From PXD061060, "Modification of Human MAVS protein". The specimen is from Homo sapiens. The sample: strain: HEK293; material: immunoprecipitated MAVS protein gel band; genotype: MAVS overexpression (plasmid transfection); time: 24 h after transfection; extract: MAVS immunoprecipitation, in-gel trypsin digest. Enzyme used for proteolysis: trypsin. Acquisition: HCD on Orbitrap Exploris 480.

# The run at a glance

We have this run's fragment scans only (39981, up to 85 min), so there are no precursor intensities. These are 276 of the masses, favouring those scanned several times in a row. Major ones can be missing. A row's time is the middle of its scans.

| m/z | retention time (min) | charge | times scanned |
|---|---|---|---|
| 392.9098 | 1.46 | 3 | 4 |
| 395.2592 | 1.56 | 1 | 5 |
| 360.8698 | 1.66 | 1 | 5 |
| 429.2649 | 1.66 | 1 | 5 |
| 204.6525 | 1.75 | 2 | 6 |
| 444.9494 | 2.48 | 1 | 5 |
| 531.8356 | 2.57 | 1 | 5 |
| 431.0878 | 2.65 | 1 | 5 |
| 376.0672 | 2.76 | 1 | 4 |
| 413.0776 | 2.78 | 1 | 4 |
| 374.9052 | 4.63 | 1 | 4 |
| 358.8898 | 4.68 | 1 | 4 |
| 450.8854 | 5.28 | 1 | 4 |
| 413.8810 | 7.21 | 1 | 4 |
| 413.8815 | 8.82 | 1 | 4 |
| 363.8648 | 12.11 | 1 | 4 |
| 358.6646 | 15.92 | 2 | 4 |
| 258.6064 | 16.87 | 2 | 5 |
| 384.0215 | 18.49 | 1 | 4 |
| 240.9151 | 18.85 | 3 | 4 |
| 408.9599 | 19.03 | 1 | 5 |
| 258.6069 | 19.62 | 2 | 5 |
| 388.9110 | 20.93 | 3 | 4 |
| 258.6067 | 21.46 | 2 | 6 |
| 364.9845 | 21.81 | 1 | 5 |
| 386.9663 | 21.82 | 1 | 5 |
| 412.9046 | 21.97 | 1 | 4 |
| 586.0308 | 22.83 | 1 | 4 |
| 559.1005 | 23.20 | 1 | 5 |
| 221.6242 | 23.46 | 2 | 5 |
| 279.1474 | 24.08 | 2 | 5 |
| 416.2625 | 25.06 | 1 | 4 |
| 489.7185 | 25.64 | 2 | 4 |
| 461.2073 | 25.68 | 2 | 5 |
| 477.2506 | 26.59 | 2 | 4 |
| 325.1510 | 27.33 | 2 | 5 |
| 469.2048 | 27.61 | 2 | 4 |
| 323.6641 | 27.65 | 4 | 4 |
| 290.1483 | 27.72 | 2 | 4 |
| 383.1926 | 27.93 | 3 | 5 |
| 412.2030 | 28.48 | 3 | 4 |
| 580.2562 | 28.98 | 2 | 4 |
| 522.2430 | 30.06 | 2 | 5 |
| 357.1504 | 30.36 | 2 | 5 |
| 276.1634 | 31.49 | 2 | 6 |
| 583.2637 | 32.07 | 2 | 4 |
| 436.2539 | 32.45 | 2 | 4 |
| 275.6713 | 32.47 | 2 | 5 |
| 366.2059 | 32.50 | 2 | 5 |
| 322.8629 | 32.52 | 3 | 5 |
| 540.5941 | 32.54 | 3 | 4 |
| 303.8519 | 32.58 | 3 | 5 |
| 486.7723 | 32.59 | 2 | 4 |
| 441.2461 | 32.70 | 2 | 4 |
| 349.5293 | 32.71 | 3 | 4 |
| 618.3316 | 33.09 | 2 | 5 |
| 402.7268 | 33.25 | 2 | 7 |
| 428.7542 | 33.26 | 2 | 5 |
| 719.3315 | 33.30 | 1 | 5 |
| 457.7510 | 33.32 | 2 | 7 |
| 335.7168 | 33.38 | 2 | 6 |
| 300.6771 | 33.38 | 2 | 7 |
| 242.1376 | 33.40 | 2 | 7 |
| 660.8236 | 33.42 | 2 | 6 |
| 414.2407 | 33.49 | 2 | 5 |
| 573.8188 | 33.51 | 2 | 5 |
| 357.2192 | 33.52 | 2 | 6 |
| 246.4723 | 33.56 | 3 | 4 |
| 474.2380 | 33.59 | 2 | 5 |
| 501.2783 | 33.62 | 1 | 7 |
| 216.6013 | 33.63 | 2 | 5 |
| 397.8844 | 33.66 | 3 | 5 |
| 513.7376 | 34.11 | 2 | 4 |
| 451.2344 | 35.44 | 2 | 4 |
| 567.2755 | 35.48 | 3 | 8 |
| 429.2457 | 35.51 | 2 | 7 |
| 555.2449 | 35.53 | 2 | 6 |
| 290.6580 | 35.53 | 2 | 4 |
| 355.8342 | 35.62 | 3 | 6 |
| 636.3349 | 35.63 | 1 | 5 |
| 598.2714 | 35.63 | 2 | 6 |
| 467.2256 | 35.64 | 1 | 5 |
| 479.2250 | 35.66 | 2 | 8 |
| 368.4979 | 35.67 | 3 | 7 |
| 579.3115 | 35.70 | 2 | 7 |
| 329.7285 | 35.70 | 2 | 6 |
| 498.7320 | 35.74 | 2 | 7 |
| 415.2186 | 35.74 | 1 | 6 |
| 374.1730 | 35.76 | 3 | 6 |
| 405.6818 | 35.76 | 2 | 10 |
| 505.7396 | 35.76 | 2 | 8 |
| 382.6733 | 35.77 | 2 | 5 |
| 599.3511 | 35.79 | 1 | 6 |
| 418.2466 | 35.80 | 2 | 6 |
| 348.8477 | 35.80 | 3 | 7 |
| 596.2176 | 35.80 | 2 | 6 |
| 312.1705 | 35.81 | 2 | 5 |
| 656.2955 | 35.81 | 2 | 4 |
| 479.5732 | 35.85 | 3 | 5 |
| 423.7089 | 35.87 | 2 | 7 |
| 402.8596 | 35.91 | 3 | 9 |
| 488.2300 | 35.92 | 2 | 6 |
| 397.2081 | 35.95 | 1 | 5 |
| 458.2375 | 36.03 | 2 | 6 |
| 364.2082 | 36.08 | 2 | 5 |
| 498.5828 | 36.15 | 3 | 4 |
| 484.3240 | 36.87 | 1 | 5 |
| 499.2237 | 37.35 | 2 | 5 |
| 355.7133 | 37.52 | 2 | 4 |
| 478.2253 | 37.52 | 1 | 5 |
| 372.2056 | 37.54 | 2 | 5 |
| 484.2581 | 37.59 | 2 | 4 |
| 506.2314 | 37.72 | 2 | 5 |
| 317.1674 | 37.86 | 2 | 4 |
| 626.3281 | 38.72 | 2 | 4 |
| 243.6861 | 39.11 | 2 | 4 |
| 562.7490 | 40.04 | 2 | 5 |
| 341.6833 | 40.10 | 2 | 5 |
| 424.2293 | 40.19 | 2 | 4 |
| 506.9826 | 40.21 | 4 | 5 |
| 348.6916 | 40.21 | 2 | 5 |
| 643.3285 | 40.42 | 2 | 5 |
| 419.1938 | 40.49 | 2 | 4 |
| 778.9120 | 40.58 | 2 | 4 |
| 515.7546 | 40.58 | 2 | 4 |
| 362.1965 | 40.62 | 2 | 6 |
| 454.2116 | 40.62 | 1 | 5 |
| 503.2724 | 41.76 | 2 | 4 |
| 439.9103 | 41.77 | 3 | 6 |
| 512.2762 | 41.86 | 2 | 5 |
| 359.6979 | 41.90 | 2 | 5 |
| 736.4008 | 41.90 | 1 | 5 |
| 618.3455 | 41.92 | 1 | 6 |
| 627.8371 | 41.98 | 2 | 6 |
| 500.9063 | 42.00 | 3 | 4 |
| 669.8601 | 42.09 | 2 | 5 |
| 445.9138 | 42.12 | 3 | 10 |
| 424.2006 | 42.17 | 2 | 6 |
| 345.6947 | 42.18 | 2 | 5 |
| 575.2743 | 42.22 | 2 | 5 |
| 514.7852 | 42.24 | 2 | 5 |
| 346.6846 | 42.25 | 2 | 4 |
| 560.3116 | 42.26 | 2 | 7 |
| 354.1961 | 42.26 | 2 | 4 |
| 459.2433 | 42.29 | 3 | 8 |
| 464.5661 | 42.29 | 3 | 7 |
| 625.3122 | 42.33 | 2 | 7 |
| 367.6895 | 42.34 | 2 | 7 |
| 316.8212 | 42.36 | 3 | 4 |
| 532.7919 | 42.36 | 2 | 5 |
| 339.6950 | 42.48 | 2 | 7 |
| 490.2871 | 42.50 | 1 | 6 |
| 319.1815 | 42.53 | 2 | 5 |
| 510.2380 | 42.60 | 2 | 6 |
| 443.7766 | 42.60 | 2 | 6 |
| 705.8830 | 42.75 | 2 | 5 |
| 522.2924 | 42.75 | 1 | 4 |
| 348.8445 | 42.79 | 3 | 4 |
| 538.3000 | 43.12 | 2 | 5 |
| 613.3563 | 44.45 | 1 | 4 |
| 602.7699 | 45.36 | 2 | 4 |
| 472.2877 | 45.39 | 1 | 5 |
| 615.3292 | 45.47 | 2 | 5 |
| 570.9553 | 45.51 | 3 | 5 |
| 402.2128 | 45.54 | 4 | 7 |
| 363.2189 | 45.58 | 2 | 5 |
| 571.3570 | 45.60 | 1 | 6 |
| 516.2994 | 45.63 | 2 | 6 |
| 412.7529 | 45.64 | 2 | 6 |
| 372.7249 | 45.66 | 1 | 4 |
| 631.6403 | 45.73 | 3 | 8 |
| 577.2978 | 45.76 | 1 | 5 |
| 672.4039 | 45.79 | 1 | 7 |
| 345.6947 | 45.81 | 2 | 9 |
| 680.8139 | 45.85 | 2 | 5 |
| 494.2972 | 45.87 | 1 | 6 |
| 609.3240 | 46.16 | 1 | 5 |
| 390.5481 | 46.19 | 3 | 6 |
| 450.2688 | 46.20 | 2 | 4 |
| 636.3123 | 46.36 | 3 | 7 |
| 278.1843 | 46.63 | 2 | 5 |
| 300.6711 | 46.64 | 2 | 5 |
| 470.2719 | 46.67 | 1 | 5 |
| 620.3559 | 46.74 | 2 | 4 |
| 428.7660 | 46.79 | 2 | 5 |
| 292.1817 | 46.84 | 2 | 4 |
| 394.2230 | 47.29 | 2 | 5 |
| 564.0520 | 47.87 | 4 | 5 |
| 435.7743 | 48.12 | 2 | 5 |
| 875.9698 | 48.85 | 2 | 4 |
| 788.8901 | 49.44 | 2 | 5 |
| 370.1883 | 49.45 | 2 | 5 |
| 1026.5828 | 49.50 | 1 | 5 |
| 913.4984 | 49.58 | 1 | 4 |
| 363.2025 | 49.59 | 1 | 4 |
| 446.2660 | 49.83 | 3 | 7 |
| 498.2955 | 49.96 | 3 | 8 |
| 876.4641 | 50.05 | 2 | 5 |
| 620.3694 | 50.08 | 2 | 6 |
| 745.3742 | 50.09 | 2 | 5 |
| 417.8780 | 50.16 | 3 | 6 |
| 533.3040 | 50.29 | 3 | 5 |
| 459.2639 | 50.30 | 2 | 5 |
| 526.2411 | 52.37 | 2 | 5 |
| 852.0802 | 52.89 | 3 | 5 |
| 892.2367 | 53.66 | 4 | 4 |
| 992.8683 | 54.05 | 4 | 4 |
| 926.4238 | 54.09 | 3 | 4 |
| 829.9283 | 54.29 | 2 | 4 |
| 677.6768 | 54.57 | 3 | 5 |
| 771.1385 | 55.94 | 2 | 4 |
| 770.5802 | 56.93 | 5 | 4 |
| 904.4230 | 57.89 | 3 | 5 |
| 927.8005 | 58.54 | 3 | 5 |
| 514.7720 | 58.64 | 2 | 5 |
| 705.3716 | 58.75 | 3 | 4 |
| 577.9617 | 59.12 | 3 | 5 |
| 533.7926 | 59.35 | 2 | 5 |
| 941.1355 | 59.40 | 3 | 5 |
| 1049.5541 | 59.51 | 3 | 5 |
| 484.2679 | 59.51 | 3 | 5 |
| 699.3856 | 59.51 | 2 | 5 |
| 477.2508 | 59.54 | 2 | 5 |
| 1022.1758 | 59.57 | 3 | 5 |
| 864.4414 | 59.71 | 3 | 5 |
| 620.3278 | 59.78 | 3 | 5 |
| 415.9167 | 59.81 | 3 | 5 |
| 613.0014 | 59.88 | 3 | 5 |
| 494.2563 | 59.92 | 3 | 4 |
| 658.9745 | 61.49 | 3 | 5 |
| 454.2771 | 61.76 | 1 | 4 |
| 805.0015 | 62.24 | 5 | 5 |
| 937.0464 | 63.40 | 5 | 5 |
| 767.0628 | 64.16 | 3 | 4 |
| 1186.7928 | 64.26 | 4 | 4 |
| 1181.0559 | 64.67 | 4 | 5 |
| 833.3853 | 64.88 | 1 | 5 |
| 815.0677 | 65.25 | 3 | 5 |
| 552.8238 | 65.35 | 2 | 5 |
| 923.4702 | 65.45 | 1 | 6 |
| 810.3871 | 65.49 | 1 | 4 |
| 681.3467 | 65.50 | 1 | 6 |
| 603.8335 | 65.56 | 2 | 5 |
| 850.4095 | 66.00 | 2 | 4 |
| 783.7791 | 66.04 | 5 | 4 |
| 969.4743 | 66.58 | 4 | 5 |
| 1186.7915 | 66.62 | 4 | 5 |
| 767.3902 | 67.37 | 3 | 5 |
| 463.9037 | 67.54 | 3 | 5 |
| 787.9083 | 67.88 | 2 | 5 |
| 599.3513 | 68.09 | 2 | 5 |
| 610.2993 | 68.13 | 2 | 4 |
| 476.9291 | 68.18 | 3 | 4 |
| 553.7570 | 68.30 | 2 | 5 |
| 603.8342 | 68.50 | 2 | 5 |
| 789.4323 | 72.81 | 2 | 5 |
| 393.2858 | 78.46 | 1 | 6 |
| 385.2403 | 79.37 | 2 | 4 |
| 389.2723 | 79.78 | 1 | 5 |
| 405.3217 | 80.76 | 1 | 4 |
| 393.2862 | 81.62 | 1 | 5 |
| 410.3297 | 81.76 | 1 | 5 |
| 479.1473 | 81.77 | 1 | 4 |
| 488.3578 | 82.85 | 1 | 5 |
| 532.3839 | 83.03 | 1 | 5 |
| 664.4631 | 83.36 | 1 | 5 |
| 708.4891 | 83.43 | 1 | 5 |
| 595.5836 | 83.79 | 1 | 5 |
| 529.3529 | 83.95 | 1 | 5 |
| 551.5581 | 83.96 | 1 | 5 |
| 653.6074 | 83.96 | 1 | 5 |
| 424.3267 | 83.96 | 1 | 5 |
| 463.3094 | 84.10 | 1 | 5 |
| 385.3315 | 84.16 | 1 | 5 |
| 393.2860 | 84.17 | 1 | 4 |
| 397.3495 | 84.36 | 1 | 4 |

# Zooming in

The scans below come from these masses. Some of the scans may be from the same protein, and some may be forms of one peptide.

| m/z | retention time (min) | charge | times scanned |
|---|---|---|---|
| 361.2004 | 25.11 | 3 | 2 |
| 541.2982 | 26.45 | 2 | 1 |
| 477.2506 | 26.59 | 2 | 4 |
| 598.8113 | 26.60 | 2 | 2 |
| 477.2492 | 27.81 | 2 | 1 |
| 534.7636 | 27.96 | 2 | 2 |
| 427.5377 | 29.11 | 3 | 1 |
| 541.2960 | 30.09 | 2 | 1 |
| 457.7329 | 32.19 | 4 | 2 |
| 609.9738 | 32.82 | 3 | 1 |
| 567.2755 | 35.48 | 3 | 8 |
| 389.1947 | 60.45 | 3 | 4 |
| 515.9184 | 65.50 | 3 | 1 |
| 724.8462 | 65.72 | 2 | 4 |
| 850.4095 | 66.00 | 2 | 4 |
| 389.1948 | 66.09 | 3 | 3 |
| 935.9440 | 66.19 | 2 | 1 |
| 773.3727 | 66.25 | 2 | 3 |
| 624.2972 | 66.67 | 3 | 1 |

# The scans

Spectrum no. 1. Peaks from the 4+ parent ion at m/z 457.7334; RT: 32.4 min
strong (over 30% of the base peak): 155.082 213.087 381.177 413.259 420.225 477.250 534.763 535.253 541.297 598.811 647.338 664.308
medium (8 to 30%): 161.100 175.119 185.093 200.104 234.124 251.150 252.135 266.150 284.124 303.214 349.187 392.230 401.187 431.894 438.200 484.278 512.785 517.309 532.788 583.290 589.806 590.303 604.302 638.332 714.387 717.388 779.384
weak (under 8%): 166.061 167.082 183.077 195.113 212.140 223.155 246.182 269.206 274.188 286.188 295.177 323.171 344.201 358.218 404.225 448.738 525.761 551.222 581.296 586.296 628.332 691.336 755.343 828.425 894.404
Assigned peaks: y2 303.214, y6 714.387, y8 2+ 484.278, y9 2+ 512.785, y10 2+ 541.297, y11 2+ 598.811, y12 2+ 647.338, y12 3+ 431.894, b2 155.082, b3 252.135, b4 349.187, b5 420.225, b6 535.253, y2-NH3 286.188, y10-NH3 2+ 532.788, y11-H2O 2+ 589.806, y11-NH3 2+ 590.303, y12-H2O 2+ 638.332, y16-H2O 2+ 828.425, b3-H2O 234.124, a5 392.230, internal DP-CO 185.093, internal PP 195.113, internal QA 200.104, internal DP 213.087, internal PPA 266.150, internal PAD 284.124, internal GPPA 323.171, internal PPAD 381.177
Sequence: PGPPADPDGGPRPQADRK (secure, 99%)
Protein: Mitochondrial antiviral-signaling protein (MAVS, Q7Z434)

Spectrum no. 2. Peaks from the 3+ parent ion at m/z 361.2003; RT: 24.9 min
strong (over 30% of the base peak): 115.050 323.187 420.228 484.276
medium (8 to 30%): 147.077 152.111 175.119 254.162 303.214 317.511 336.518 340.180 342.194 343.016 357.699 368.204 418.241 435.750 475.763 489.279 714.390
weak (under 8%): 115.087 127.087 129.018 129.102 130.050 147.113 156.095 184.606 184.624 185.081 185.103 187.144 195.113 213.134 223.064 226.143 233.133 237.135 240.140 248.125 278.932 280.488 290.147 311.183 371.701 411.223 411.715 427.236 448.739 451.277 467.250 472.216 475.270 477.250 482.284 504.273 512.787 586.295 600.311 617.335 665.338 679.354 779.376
Against scan 1, this peptide measures about 746.33 Da lighter. The peaks in common include scan 1's y2, y6, y8 2+ and y9 2+.
Assigned peaks: y1 147.113, y2 303.214, y2 2+ 152.111, y3 418.241, y4 489.279, y5 617.335, y6 714.390, y6 2+ 357.699, y7 2+ 435.750, y8 2+ 484.276, y8 3+ 323.187, y9 2+ 512.787, y9 3+ 342.194, b2 115.050, b4 368.204, b4 2+ 184.606, b5 2+ 233.133, b8 779.376, y1-H2O 129.102, y5-NH3 600.311, y7-NH3 2+ 427.236, y8-H2O 2+ 475.270, y8-NH3 2+ 475.763, y9-NH3 2+ 504.273, internal PR 254.162, internal GPR 311.183, internal PRPQAD 665.338
Sequence: GGPRPQADRK (secure, 99%)
Protein: Mitochondrial antiviral-signaling protein (MAVS, Q7Z434)

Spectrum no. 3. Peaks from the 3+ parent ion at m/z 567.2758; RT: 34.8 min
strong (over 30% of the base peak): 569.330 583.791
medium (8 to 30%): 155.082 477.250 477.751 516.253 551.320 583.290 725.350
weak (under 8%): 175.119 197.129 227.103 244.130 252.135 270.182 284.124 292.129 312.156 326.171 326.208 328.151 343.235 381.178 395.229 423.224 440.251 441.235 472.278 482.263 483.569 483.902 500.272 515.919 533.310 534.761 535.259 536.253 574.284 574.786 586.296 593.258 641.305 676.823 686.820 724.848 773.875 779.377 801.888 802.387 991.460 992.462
Relative to scan 1, the neutral mass is about 128.10 Da lighter. The peaks in common include that scan's b2 and b3. Moved by the same mass, divided by the ion's charge: that scan's y2 to 175.119 (y1 here), y6 to 586.296 (y5 here), y10 2+ to 477.250 (y9 2+ here), y11 2+ to 534.761 (y10 2+ here), y12 2+ to 583.290 (y11 2+ here).
Assigned peaks: y1 175.119, y5 586.296, y9 2+ 477.250, y10 2+ 534.761, y11 2+ 583.290, y14 2+ 724.848, y14 3+ 483.569, y15 3+ 515.919, y16 2+ 801.888, b2 155.082, b3 252.135, y11-H2O 2+ 574.284
Sequence: PGPPADPDGGPRPQADR (secure, 99%)
Protein: Mitochondrial antiviral-signaling protein (MAVS, Q7Z434)

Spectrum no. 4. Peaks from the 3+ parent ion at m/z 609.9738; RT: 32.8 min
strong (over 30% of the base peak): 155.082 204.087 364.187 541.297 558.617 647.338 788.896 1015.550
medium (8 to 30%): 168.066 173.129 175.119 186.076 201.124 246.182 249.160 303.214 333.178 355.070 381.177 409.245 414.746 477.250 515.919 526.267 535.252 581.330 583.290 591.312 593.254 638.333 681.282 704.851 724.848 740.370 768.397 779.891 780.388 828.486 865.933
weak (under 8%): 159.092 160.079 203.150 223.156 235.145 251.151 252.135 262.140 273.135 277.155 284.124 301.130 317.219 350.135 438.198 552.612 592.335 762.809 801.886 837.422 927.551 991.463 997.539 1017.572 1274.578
Same neutral mass as scan 1, in a different charge state and at about the same time. The peaks in common include scan 1's b2, b3, b6, y2, y10 2+ and y12 2+.
Assigned peaks: y2 303.214, y10 2+ 541.297, y12 2+ 647.338, y13 2+ 704.851, y14 2+ 740.370, y15 2+ 788.896, y15 3+ 526.267, y16 2+ 837.422, y16 3+ 558.617, y17 2+ 865.933, b2 155.082, b3 252.135, b6 535.252, y12-H2O 2+ 638.333, y15-H2O 2+ 779.891, y15-NH3 2+ 780.388, internal PAD 284.124, internal PPAD 381.177, internal PPADPD 593.254
Sequence: PGPPADPDGGPRPQADRK (probable, 90%)
Protein: Mitochondrial antiviral-signaling protein (MAVS, Q7Z434)

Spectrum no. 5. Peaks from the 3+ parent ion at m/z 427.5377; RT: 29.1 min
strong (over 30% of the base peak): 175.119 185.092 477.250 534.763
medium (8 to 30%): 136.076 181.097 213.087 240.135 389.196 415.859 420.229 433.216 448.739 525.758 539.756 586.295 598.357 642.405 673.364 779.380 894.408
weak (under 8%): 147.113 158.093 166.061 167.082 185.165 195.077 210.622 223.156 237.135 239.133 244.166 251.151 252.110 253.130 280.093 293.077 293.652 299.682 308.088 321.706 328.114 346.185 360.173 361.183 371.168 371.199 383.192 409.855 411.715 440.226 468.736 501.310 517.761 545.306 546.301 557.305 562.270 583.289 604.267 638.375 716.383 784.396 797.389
Against scan 3, the neutral mass is about 419.21 Da lighter. Recurring here: scan 3's y1, y5, y9 2+, y10 2+ and y11 2+.
Assigned peaks: y1 175.119, y3 361.183, y3 2+ 181.097, y5 586.295, y5 2+ 293.652, y7 2+ 420.229, y8 2+ 448.739, y9 2+ 477.250, y10 2+ 534.763, y11 2+ 583.289, y11 3+ 389.196, b2 213.087, b3 328.114, y1-NH3 158.093, y7-NH3 2+ 411.715, y8-NH3 2+ 440.226, y9-NH3 2+ 468.736, y10-H2O 2+ 525.758, b2-H2O 195.077, a2 185.092
Sequence: DPDGGPRPQADR (secure, 99%)
Protein: Mitochondrial antiviral-signaling protein (MAVS, Q7Z434)

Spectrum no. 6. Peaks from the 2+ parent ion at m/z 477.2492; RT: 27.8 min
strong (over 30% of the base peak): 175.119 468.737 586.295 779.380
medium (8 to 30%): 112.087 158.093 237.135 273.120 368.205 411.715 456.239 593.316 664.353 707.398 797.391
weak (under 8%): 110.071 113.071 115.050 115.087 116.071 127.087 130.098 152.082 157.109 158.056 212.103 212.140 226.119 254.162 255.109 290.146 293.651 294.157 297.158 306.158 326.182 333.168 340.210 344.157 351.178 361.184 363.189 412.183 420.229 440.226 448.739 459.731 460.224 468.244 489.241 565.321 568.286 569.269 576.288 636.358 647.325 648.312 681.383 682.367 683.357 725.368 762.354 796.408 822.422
Against scan 2, this peptide measures about 128.10 Da lighter. Recurring here: scan 2's b2, b4 and b8. Moved by the same mass: scan 2's y2 to 175.119 (y1 here), y3 to 290.146 (y2 here), y4 to 361.184 (y3 here), y5 to 489.241 (y4 here), y6 to 586.295 (y5 here).
Assigned peaks: y1 175.119, y2 290.146, y3 361.184, y4 489.241, y5 586.295, y5 2+ 293.651, y7 2+ 420.229, y8 2+ 448.739, b2 115.050, b3 212.103, b4 368.205, b6 593.316, b6 2+ 297.158, b7 664.353, b8 779.380, y1-H2O 157.109, y1-NH3 158.093, y2-NH3 273.120, y3-NH3 344.157, y5-H2O 568.286, y5-NH3 569.269, y6-NH3 725.368, y6-NH3 2+ 363.189, y7-NH3 822.422, y7-NH3 2+ 411.715, y8-NH3 2+ 440.226, b4-NH3 351.178, b6-NH3 576.288, b7-NH3 647.325, b8-NH3 762.354, a4 340.210, a6 565.321, a7 636.358, parent-H2O 2+ 468.244, parent-NH3 2+ 468.737, internal PQ 226.119, internal PR 254.162, internal PQAD 412.183, imm. R-NH3 112.087
Sequence: GGPRPQADR (secure, 99%)
Protein: Mitochondrial antiviral-signaling protein (MAVS, Q7Z434)

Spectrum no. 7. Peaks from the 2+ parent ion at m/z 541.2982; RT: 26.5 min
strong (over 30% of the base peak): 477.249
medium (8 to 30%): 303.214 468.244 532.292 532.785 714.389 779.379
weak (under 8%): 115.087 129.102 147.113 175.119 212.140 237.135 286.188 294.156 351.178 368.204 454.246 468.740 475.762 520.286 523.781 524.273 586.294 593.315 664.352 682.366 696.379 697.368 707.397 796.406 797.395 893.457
The same neutral mass as scan 2, at another charge, but 2 min later. The peaks in common include scan 2's b4, b8, y1, y2 and y6.
Assigned peaks: y1 147.113, y2 303.214, y6 714.389, b4 368.204, b6 593.315, b7 664.352, b8 779.379, b9 2+ 468.244, y1-H2O 129.102, y2-NH3 286.188, y6-H2O 696.379, y6-NH3 697.368, y8-NH3 2+ 475.762, b4-NH3 351.178, parent-H2O 2+ 532.292, parent-NH3 2+ 532.785
Sequence: GGPRPQADRK (secure, 99%)
Protein: Mitochondrial antiviral-signaling protein (MAVS, Q7Z434)

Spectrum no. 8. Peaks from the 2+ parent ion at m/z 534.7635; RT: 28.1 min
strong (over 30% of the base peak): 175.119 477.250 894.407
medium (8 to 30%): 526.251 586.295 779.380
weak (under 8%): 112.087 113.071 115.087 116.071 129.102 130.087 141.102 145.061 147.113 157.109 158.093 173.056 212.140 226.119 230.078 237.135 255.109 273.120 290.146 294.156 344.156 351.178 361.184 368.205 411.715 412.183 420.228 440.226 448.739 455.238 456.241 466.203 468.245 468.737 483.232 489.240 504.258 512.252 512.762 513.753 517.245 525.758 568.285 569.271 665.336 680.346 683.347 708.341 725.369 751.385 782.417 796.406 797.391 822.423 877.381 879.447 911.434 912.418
Against scan 6, the neutral mass is about 115.03 Da heavier. Shared peaks include scan 6's y1, y2, y3, y4, y5, y7 2+ and y8 2+. Shifted by that mass: scan 6's b2 to 230.078 (b3 here), b4 to 483.232 (b5 here), b6 to 708.341 (b7 here), b7 to 779.380 (b8 here), b8 to 894.407 (b9 here).
Assigned peaks: y1 175.119, y2 290.146, y3 361.184, y4 489.240, y5 586.295, y7 2+ 420.228, y8 2+ 448.739, y9 2+ 477.250, b2 173.056, b3 230.078, b5 483.232, b7 708.341, b8 779.380, b9 894.407, y1-H2O 157.109, y1-NH3 158.093, y2-NH3 273.120, y3-NH3 344.156, y5-H2O 568.285, y5-NH3 569.271, y6-NH3 725.369, y7-NH3 822.423, y7-NH3 2+ 411.715, y8-NH3 879.447, y8-NH3 2+ 440.226, y9-H2O 2+ 468.245, y9-NH3 2+ 468.737, b5-NH3 466.203, b9-NH3 877.381, a2 145.061, a5 455.238, a7 680.346, a8 751.385, parent-H2O 2+ 525.758, parent-NH3 2+ 526.251, internal PQ 226.119, internal GGPR 368.205, internal PQAD 412.183, internal PRPQAD 665.336, imm. R-NH3 112.087
Sequence: DGGPRPQADR (secure, 99%)
Protein: Mitochondrial antiviral-signaling protein (MAVS, Q7Z434)

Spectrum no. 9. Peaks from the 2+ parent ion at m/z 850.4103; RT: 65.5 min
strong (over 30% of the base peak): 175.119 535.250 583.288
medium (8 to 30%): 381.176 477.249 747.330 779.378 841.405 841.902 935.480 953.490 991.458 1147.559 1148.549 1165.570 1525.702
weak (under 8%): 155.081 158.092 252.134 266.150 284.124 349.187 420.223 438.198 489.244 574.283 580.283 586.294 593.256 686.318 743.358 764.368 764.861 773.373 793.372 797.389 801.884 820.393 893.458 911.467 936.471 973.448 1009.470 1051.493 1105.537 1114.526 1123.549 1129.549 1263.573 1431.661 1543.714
The same neutral mass as scan 3, at another charge, but 31 min later. Recurring here: scan 3's b2, b3, y1, y5, y9 2+, y11 2+ and y16 2+.
Assigned peaks: y1 175.119, y4 489.244, y5 586.294, y9 953.490, y9 2+ 477.249, y11 1165.570, y11 2+ 583.288, y15 2+ 773.373, y16 2+ 801.884, b2 155.081, b3 252.134, b4 349.187, b5 420.223, b6 535.250, b8 747.330, b12 1114.526, b16 1525.702, y1-NH3 158.092, y9-H2O 935.480, y9-NH3 936.471, y10-NH3 1051.493, y11-H2O 1147.559, y11-NH3 1148.549, y11-H2O 2+ 574.283, y12-NH3 1263.573, y14-NH3 1431.661, y15-H2O 2+ 764.368, y15-NH3 2+ 764.861, y16-NH3 2+ 793.372, parent-H2O 2+ 841.405, parent-NH3 2+ 841.902, internal PPA 266.150, internal PAD 284.124, internal PPAD 381.176, internal PDGGPR 580.283, internal PPADPD 593.256
Sequence: PGPPADPDGGPRPQADR (secure, 99%)
Protein: Mitochondrial antiviral-signaling protein (MAVS, Q7Z434)

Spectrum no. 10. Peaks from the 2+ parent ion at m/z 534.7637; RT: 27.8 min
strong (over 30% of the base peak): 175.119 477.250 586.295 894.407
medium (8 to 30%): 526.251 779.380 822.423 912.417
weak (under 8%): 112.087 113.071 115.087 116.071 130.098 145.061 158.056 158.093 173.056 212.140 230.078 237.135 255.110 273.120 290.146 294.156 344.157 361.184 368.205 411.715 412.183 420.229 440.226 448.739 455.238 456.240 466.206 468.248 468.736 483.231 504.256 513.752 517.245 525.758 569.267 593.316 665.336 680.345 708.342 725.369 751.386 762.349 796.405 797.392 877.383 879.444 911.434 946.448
Same precursor as scan 8 and at about the same time. Shared peaks include scan 8's b9, y1, y2, y3, y5, y7 2+, y8 2+ and y9 2+.
Assigned peaks: y1 175.119, y2 290.146, y3 361.184, y5 586.295, y7 2+ 420.229, y8 2+ 448.739, y9 2+ 477.250, b2 173.056, b3 230.078, b5 483.231, b7 708.342, b8 779.380, b9 894.407, y1-NH3 158.093, y2-NH3 273.120, y3-NH3 344.157, y5-NH3 569.267, y6-NH3 725.369, y7-NH3 822.423, y7-NH3 2+ 411.715, y8-NH3 879.444, y8-NH3 2+ 440.226, y9-H2O 2+ 468.248, y9-NH3 2+ 468.736, b5-NH3 466.206, b8-NH3 762.349, b9-NH3 877.383, a2 145.061, a5 455.238, a7 680.345, a8 751.386, parent-H2O 2+ 525.758, parent-NH3 2+ 526.251, internal GGPR 368.205, internal PQAD 412.183, internal PRPQAD 665.336, imm. R-NH3 112.087
Sequence: DGGPRPQADR (secure, 99%)
Protein: Mitochondrial antiviral-signaling protein (MAVS, Q7Z434)

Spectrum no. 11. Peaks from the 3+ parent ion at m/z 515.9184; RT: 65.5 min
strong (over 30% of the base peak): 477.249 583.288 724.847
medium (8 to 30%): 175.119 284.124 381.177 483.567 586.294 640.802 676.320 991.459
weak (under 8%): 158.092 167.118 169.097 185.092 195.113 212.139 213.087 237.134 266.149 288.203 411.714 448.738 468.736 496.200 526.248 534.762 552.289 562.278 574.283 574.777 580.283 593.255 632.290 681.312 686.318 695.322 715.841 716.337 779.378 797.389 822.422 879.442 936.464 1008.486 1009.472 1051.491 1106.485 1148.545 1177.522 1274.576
Relative to scan 3, this peptide measures about 154.07 Da lighter. The peaks in common include that scan's y1, y5, y9 2+, y10 2+, y11 2+, y14 2+ and y14 3+.
Assigned peaks: y1 175.119, y5 586.294, y8 2+ 448.738, y9 2+ 477.249, y10 2+ 534.762, y11 2+ 583.288, y12 2+ 640.802, y13 2+ 676.320, y14 2+ 724.847, y14 3+ 483.567, b2 195.113, b3 266.149, b4 381.177, b6 593.255, b14 2+ 686.318, y1-NH3 158.092, y7-NH3 822.422, y7-NH3 2+ 411.714, y8-NH3 879.442, y9-NH3 936.464, y9-NH3 2+ 468.736, y10-NH3 1051.491, y10-NH3 2+ 526.248, y11-NH3 1148.545, y11-H2O 2+ 574.283, y11-NH3 2+ 574.777, y12-NH3 2+ 632.290, y14-H2O 2+ 715.841, y14-NH3 2+ 716.337, a2 167.118, internal PA 169.097, internal DP-CO 185.092, internal DP 213.087, internal PAD 284.124, internal PADPD 496.200, internal PDGGPR 580.283
Sequence: PPADPDGGPRPQADR (secure, 99%)
Protein: Mitochondrial antiviral-signaling protein (MAVS, Q7Z434)

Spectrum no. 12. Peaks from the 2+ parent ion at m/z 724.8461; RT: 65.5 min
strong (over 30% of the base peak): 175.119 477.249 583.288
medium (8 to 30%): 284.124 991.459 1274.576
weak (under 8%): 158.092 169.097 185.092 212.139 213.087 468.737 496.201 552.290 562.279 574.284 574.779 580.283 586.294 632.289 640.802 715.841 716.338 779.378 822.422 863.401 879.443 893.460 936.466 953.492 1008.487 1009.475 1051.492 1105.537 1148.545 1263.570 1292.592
Compared with scan 11, this peptide measures about 97.06 Da lighter. The peaks in common include that scan's y1, y5, y9 2+, y11 2+ and y12 2+. Shifted by that mass: scan 11's b3 to 169.097 (b2 here), b4 to 284.124 (b3 here), b6 to 496.201 (b5 here).
Assigned peaks: y1 175.119, y5 586.294, y9 953.492, y9 2+ 477.249, y11 2+ 583.288, y12 2+ 640.802, b2 169.097, b3 284.124, b5 496.201, b9 863.401, b12 2+ 580.283, b13 1274.576, y1-NH3 158.092, y7-NH3 822.422, y8-NH3 879.443, y9-NH3 936.466, y9-NH3 2+ 468.737, y10-NH3 1051.492, y11-NH3 1148.545, y11-H2O 2+ 574.284, y11-NH3 2+ 574.779, y12-NH3 1263.570, y12-NH3 2+ 632.289, parent-H2O 2+ 715.841, parent-NH3 2+ 716.338, internal DP-CO 185.092, internal DP 213.087
Sequence: PADPDGGPRPQADR (probable, 90%)
Protein: Mitochondrial antiviral-signaling protein (MAVS, Q7Z434)

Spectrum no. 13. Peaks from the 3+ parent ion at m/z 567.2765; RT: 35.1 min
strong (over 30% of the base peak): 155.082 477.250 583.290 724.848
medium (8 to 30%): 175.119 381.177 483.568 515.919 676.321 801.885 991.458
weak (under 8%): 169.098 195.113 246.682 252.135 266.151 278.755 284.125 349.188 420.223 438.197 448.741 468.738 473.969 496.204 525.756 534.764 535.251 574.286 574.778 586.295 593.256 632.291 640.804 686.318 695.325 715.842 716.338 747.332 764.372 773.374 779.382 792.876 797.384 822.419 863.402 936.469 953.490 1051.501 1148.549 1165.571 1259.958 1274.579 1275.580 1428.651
The same neutral mass as scan 9, in a different charge state, but 30 min earlier. Recurring here: scan 9's y1, y5, y9, y9 2+, y11, y11 2+, y15 2+ and y16 2+.
Assigned peaks: y1 175.119, y5 586.295, y8 2+ 448.741, y9 953.490, y9 2+ 477.250, y10 2+ 534.764, y11 1165.571, y11 2+ 583.290, y12 2+ 640.804, y13 2+ 676.321, y14 2+ 724.848, y14 3+ 483.568, y15 2+ 773.374, y15 3+ 515.919, y16 2+ 801.885, b2 155.082, b3 252.135, b4 349.188, b5 420.223, b6 535.251, b8 747.332, y7-NH3 822.419, y9-NH3 936.469, y9-NH3 2+ 468.738, y10-NH3 1051.501, y10-H2O 2+ 525.756, y11-NH3 1148.549, y11-H2O 2+ 574.286, y11-NH3 2+ 574.778, y12-NH3 2+ 632.291, y14-H2O 2+ 715.842, y14-NH3 2+ 716.338, y15-H2O 2+ 764.372, y16-H2O 2+ 792.876, internal PA 169.098, internal PP 195.113, internal PPA 266.151, internal PAD 284.125, internal PPAD 381.177, internal PADPD 496.204, internal PPADPD 593.256
Sequence: PGPPADPDGGPRPQADR (secure, 99%)
Protein: Mitochondrial antiviral-signaling protein (MAVS, Q7Z434)

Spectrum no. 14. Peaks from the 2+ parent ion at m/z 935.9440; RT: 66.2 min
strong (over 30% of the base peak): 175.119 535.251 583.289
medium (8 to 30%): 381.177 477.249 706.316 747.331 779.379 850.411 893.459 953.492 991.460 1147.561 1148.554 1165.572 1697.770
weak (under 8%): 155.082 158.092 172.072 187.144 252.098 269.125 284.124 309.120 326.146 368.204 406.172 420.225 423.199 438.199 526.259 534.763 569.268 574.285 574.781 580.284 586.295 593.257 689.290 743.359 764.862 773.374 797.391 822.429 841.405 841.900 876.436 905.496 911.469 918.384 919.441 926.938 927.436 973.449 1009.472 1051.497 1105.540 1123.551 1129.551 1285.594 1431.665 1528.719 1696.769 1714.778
Compared with scan 13, the neutral mass is about 171.07 Da heavier. Recurring here: scan 13's y1, y5, y9, y9 2+, y10 2+, y11, y11 2+ and y15 2+. Shifted by that mass: scan 13's b2 to 326.146 (b4 here), b3 to 423.199 (b5 here), b6 to 706.316 (b8 here).
Assigned peaks: y1 175.119, y5 586.295, y9 953.492, y9 2+ 477.249, y10 2+ 534.763, y11 1165.572, y11 2+ 583.289, y15 2+ 773.374, y17 2+ 850.411, b2 172.072, b3 269.125, b4 326.146, b5 423.199, b8 706.316, b14 1285.594, b18 1696.769, y1-NH3 158.092, y5-NH3 569.268, y7-NH3 822.429, y10-NH3 1051.497, y11-H2O 1147.561, y11-NH3 1148.554, y11-H2O 2+ 574.285, y11-NH3 2+ 574.781, y14-NH3 1431.665, y15-NH3 1528.719, y15-NH3 2+ 764.862, y17-H2O 2+ 841.405, y17-NH3 2+ 841.900, b3-NH3 252.098, b4-NH3 309.120, b5-NH3 406.172, b8-NH3 689.290, parent-H2O 2+ 926.938, parent-NH3 2+ 927.436, internal PG 155.082, internal PAD 284.124, internal GGPR 368.204, internal PPAD 381.177, internal PGPPA 420.225, internal PGPPAD 535.251, internal PDGGPR 580.284, internal PPADPD 593.257, b18 13C 1697.770
Sequence: GNPGPPADPDGGPRPQADR (secure, 99%)
Protein: Mitochondrial antiviral-signaling protein (MAVS, Q7Z434)

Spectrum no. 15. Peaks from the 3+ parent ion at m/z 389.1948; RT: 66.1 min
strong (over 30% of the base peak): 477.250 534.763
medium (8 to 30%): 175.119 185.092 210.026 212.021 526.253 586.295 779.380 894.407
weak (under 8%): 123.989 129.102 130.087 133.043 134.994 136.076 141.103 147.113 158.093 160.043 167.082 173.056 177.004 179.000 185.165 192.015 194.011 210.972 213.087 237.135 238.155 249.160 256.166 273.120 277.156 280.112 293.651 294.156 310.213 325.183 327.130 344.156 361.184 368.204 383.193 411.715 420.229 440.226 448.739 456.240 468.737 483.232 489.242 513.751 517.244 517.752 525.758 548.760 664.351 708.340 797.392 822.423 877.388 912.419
Compared with scan 10, this peptide measures about 97.05 Da heavier. The peaks in common include scan 10's y1, y3, y5, y7 2+, y8 2+ and y9 2+. Shifted by that mass: scan 10's b3 to 327.130 (b4 here).
Assigned peaks: y1 175.119, y3 361.184, y4 489.242, y5 586.295, y5 2+ 293.651, y7 2+ 420.229, y8 2+ 448.739, y9 2+ 477.250, y10 2+ 534.763, b2 213.087, b4 327.130, y1-NH3 158.093, y2-NH3 273.120, y3-NH3 344.156, y7-NH3 822.423, y7-NH3 2+ 411.715, y8-NH3 2+ 440.226, y9-NH3 2+ 468.737, y10-H2O 2+ 525.758, y10-NH3 2+ 526.253, a2 185.092, parent-H2O 3+ 383.193, internal DG 173.056, internal GGPR 368.204
Sequence: PDGGPRPQADR (secure, 99%)
Protein: Mitochondrial antiviral-signaling protein (MAVS, Q7Z434)

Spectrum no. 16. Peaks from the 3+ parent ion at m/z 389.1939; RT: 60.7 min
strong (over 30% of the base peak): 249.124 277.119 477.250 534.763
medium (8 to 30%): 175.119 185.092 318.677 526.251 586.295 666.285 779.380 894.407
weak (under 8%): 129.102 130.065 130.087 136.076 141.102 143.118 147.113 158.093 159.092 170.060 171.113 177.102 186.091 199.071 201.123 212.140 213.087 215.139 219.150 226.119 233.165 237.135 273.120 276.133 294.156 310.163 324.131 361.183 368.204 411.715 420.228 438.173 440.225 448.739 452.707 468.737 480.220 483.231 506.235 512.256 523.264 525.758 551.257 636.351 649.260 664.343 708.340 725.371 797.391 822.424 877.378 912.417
The same precursor as scan 15, but 5 min earlier. Shared peaks include that scan's b2, y1, y3, y5, y7 2+, y8 2+, y9 2+ and y10 2+.
Assigned peaks: y1 175.119, y3 361.183, y5 586.295, y7 2+ 420.228, y8 2+ 448.739, y9 2+ 477.250, y10 2+ 534.763, b2 213.087, y1-NH3 158.093, y2-NH3 273.120, y6-NH3 725.371, y7-NH3 822.424, y7-NH3 2+ 411.715, y8-NH3 2+ 440.225, y9-NH3 2+ 468.737, y10-H2O 2+ 525.758, y10-NH3 2+ 526.251, a2 185.092, internal PQ 226.119, internal GGPR 368.204
Sequence: PDGGPRPQADR (secure, 99%)
Protein: Mitochondrial antiviral-signaling protein (MAVS, Q7Z434)

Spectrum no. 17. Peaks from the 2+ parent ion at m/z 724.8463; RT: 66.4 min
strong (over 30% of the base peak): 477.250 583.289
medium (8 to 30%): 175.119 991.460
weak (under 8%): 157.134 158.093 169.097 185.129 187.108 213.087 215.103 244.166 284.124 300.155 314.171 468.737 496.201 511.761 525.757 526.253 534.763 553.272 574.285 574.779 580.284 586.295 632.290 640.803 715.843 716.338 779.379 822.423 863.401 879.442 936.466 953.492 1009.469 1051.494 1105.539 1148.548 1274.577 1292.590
Same precursor as scan 12. Recurring here: that scan's b12 2+, b13, y1, y5, y9, y9 2+, y11 2+ and y12 2+.
Assigned peaks: y1 175.119, y5 586.295, y9 953.492, y9 2+ 477.250, y10 2+ 534.763, y11 2+ 583.289, y12 2+ 640.803, b2 169.097, b3 284.124, b5 496.201, b9 863.401, b12 2+ 580.284, b13 1274.577, y1-NH3 158.093, y7-NH3 822.423, y8-NH3 879.442, y9-NH3 936.466, y9-NH3 2+ 468.737, y10-NH3 1051.494, y10-H2O 2+ 525.757, y10-NH3 2+ 526.253, y11-NH3 1148.548, y11-H2O 2+ 574.285, y11-NH3 2+ 574.779, y12-NH3 2+ 632.290, parent-H2O 2+ 715.843, parent-NH3 2+ 716.338, internal DP 213.087
Sequence: PADPDGGPRPQADR (secure, 99%)
Protein: Mitochondrial antiviral-signaling protein (MAVS, Q7Z434)

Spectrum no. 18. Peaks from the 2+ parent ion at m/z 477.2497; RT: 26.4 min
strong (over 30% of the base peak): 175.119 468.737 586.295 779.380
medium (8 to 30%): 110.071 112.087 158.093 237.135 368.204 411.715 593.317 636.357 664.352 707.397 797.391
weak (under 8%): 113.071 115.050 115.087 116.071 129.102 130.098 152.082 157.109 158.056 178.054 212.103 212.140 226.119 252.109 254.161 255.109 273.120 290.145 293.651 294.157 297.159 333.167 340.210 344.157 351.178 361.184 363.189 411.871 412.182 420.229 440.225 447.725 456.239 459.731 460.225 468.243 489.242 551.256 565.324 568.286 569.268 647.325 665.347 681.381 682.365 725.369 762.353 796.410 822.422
The same precursor as scan 6. Recurring here: scan 6's b8, y1, y2, y3, y4, y5, y5 2+ and y7 2+.
Assigned peaks: y1 175.119, y2 290.145, y3 361.184, y4 489.242, y5 586.295, y5 2+ 293.651, y7 2+ 420.229, b2 115.050, b3 212.103, b4 368.204, b6 593.317, b6 2+ 297.159, b7 664.352, b8 779.380, y1-H2O 157.109, y1-NH3 158.093, y2-NH3 273.120, y3-NH3 344.157, y5-H2O 568.286, y5-NH3 569.268, y6-NH3 725.369, y6-NH3 2+ 363.189, y7-NH3 822.422, y7-NH3 2+ 411.715, y8-NH3 2+ 440.225, b4-NH3 351.178, b7-NH3 647.325, b8-NH3 762.353, a4 340.210, a6 565.324, a7 636.357, parent-H2O 2+ 468.243, parent-NH3 2+ 468.737, internal PQ 226.119, internal PR 254.161, internal PQAD 412.182, imm. R-NH3 112.087
Sequence: GGPRPQADR (secure, 99%)
Protein: Mitochondrial antiviral-signaling protein (MAVS, Q7Z434)

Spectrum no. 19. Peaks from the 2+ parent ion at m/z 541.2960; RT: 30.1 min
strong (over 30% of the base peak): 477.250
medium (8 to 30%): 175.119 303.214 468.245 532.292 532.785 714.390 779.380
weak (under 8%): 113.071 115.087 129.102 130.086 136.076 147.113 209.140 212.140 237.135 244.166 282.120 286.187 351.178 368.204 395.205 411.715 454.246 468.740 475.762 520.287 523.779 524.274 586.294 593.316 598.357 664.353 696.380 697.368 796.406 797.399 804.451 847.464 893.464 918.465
The same neutral mass as scan 2, in a different charge state, but 5 min later. Recurring here: that scan's b4, b8, y1, y2 and y6.
Assigned peaks: y1 147.113, y2 303.214, y6 714.390, b4 368.204, b6 593.316, b7 664.353, b8 779.380, b9 2+ 468.245, y1-H2O 129.102, y1-NH3 130.086, y2-NH3 286.187, y6-H2O 696.380, y6-NH3 697.368, y8-NH3 2+ 475.762, b4-NH3 351.178, parent-H2O 2+ 532.292, parent-NH3 2+ 532.785
Sequence: GGPRPQADRK (secure, 99%)
Protein: Mitochondrial antiviral-signaling protein (MAVS, Q7Z434)

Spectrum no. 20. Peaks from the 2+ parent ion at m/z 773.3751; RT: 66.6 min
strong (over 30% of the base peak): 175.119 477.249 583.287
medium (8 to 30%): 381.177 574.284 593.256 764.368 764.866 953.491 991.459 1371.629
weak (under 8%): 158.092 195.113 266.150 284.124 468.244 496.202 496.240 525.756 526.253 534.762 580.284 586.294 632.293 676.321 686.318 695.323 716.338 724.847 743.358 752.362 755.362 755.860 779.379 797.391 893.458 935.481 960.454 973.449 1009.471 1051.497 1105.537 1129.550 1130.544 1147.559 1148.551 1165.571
The same neutral mass as scan 11, in a different charge state. The peaks in common include scan 11's b14 2+, y1, y5, y9 2+, y10 2+, y11 2+, y13 2+ and y14 2+.
Assigned peaks: y1 175.119, y5 586.294, y9 953.491, y9 2+ 477.249, y10 2+ 534.762, y11 1165.571, y11 2+ 583.287, y13 2+ 676.321, y14 2+ 724.847, b2 195.113, b3 266.150, b4 381.177, b6 593.256, b10 960.454, b14 1371.629, b14 2+ 686.318, y1-NH3 158.092, y9-H2O 935.481, y9-H2O 2+ 468.244, y10-NH3 1051.497, y10-H2O 2+ 525.756, y10-NH3 2+ 526.253, y11-H2O 1147.559, y11-NH3 1148.551, y11-H2O 2+ 574.284, y12-NH3 2+ 632.293, y14-NH3 2+ 716.338, parent-H2O 2+ 764.368, parent-NH3 2+ 764.866, internal PAD 284.124, internal PADPD 496.202, internal PDGGPR 580.284
Sequence: PPADPDGGPRPQADR (secure, 99%)
Protein: Mitochondrial antiviral-signaling protein (MAVS, Q7Z434)

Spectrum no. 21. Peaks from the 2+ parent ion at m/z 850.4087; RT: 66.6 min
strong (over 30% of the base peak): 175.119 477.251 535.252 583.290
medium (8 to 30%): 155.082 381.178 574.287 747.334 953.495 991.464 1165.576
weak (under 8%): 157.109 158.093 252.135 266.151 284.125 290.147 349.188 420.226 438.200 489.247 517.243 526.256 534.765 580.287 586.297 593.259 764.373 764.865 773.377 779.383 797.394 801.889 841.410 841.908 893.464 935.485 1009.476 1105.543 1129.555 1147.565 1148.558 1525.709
Same neutral mass as scan 3, at another charge, but 32 min later. Shared peaks include scan 3's b2, b3, y1, y5, y9 2+, y10 2+, y11 2+ and y16 2+.
Assigned peaks: y1 175.119, y2 290.147, y4 489.247, y5 586.297, y9 953.495, y9 2+ 477.251, y10 2+ 534.765, y11 1165.576, y11 2+ 583.290, y15 2+ 773.377, y16 2+ 801.889, b2 155.082, b3 252.135, b4 349.188, b5 420.226, b6 535.252, b8 747.334, b16 1525.709, y1-H2O 157.109, y1-NH3 158.093, y9-H2O 935.485, y10-NH3 2+ 526.256, y11-H2O 1147.565, y11-NH3 1148.558, y11-H2O 2+ 574.287, y15-H2O 2+ 764.373, y15-NH3 2+ 764.865, b6-H2O 517.243, parent-H2O 2+ 841.410, parent-NH3 2+ 841.908, internal PPA 266.151, internal PAD 284.125, internal PPAD 381.178, internal PDGGPR 580.287, internal PPADPD 593.259
Sequence: PGPPADPDGGPRPQADR (secure, 99%)
Protein: Mitochondrial antiviral-signaling protein (MAVS, Q7Z434)

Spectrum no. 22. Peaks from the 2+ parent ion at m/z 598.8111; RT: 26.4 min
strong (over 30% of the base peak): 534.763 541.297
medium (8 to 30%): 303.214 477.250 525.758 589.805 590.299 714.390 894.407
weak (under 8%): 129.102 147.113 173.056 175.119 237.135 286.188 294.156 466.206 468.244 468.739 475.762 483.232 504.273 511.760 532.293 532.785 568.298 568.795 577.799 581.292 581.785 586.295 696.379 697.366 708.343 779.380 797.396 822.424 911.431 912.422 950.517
Against scan 7, this peptide measures about 115.03 Da heavier. Recurring here: scan 7's y1, y2 and y6. Moved by the same mass, divided by the ion's charge: that scan's b4 to 483.232 (b5 here), b6 to 708.343 (b7 here), b7 to 779.380 (b8 here), b8 to 894.407 (b9 here), b9 2+ to 525.758 (b10 2+ here).
Assigned peaks: y1 147.113, y2 303.214, y6 714.390, y10 2+ 541.297, b2 173.056, b5 483.232, b7 708.343, b8 779.380, b9 894.407, b10 2+ 525.758, y1-H2O 129.102, y2-NH3 286.188, y6-H2O 696.379, y6-NH3 697.366, y8-NH3 950.517, y8-NH3 2+ 475.762, y9-NH3 2+ 504.273, y10-H2O 2+ 532.293, y10-NH3 2+ 532.785, b5-NH3 466.206, parent-H2O 2+ 589.805, parent-NH3 2+ 590.299
Sequence: DGGPRPQADRK (secure, 99%)
Protein: Mitochondrial antiviral-signaling protein (MAVS, Q7Z434)

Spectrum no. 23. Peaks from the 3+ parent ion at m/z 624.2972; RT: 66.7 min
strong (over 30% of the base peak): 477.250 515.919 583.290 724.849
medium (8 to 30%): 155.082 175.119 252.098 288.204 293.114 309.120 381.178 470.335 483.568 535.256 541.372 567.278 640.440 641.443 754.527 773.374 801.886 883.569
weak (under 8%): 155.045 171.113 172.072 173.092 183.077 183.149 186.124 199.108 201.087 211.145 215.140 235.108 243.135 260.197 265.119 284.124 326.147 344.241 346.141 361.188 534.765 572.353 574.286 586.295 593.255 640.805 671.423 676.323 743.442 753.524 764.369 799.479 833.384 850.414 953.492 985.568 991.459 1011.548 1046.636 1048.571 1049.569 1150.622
Same neutral mass as scan 14, in a different charge state and at about the same time. Shared peaks include that scan's y1, y5, y9, y9 2+, y10 2+, y11 2+, y15 2+ and y17 2+.
Assigned peaks: y1 175.119, y3 361.188, y5 586.295, y9 953.492, y9 2+ 477.250, y10 2+ 534.765, y11 2+ 583.290, y12 2+ 640.805, y13 2+ 676.323, y14 2+ 724.849, y15 2+ 773.374, y16 2+ 801.886, y17 2+ 850.414, y17 3+ 567.278, b2 172.072, b4 326.147, y11-H2O 2+ 574.286, y15-H2O 2+ 764.369, b2-NH3 155.045, b3-NH3 252.098, b4-NH3 309.120, internal PG 155.082, internal PAD 284.124, internal PPAD 381.178, internal PGPPAD 535.256, internal PPADPD 593.255
Sequence: GNPGPPADPDGGPRPQADR (secure, 99%)
Protein: Mitochondrial antiviral-signaling protein (MAVS, Q7Z434)

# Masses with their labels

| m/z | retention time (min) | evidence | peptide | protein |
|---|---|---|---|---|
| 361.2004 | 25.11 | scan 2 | GGPRPQADRK | MAVS |
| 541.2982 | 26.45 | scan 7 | GGPRPQADRK | MAVS |
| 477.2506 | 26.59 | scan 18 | GGPRPQADR | MAVS |
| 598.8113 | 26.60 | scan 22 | DGGPRPQADRK | MAVS |
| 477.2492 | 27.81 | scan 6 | GGPRPQADR | MAVS |
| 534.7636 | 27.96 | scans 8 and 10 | DGGPRPQADR | MAVS |
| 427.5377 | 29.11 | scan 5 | DPDGGPRPQADR | MAVS |
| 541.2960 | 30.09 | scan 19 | GGPRPQADRK | MAVS |
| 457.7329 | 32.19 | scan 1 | PGPPADPDGGPRPQADRK | MAVS |
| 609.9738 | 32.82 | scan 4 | PGPPADPDGGPRPQADRK | MAVS |
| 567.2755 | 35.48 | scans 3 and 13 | PGPPADPDGGPRPQADR | MAVS |
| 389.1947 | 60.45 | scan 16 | PDGGPRPQADR | MAVS |
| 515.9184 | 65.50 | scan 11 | PPADPDGGPRPQADR | MAVS |
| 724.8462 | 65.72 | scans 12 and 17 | PADPDGGPRPQADR | MAVS |
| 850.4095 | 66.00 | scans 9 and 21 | PGPPADPDGGPRPQADR | MAVS |
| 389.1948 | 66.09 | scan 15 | PDGGPRPQADR | MAVS |
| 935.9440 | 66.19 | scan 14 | GNPGPPADPDGGPRPQADR | MAVS |
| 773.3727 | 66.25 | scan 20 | PPADPDGGPRPQADR | MAVS |
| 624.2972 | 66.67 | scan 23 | GNPGPPADPDGGPRPQADR | MAVS |

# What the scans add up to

- Scans 1, 2, 3, 4, 5, 6, 7, 8, 9, 10, 11, 12, 13, 14, 15, 16, 17, 18, 19, 20, 21, 22 and 23: 11 peptides of Mitochondrial antiviral-signaling protein (MAVS, Q7Z434). These scans cover residues 481-500 of its 540 residues.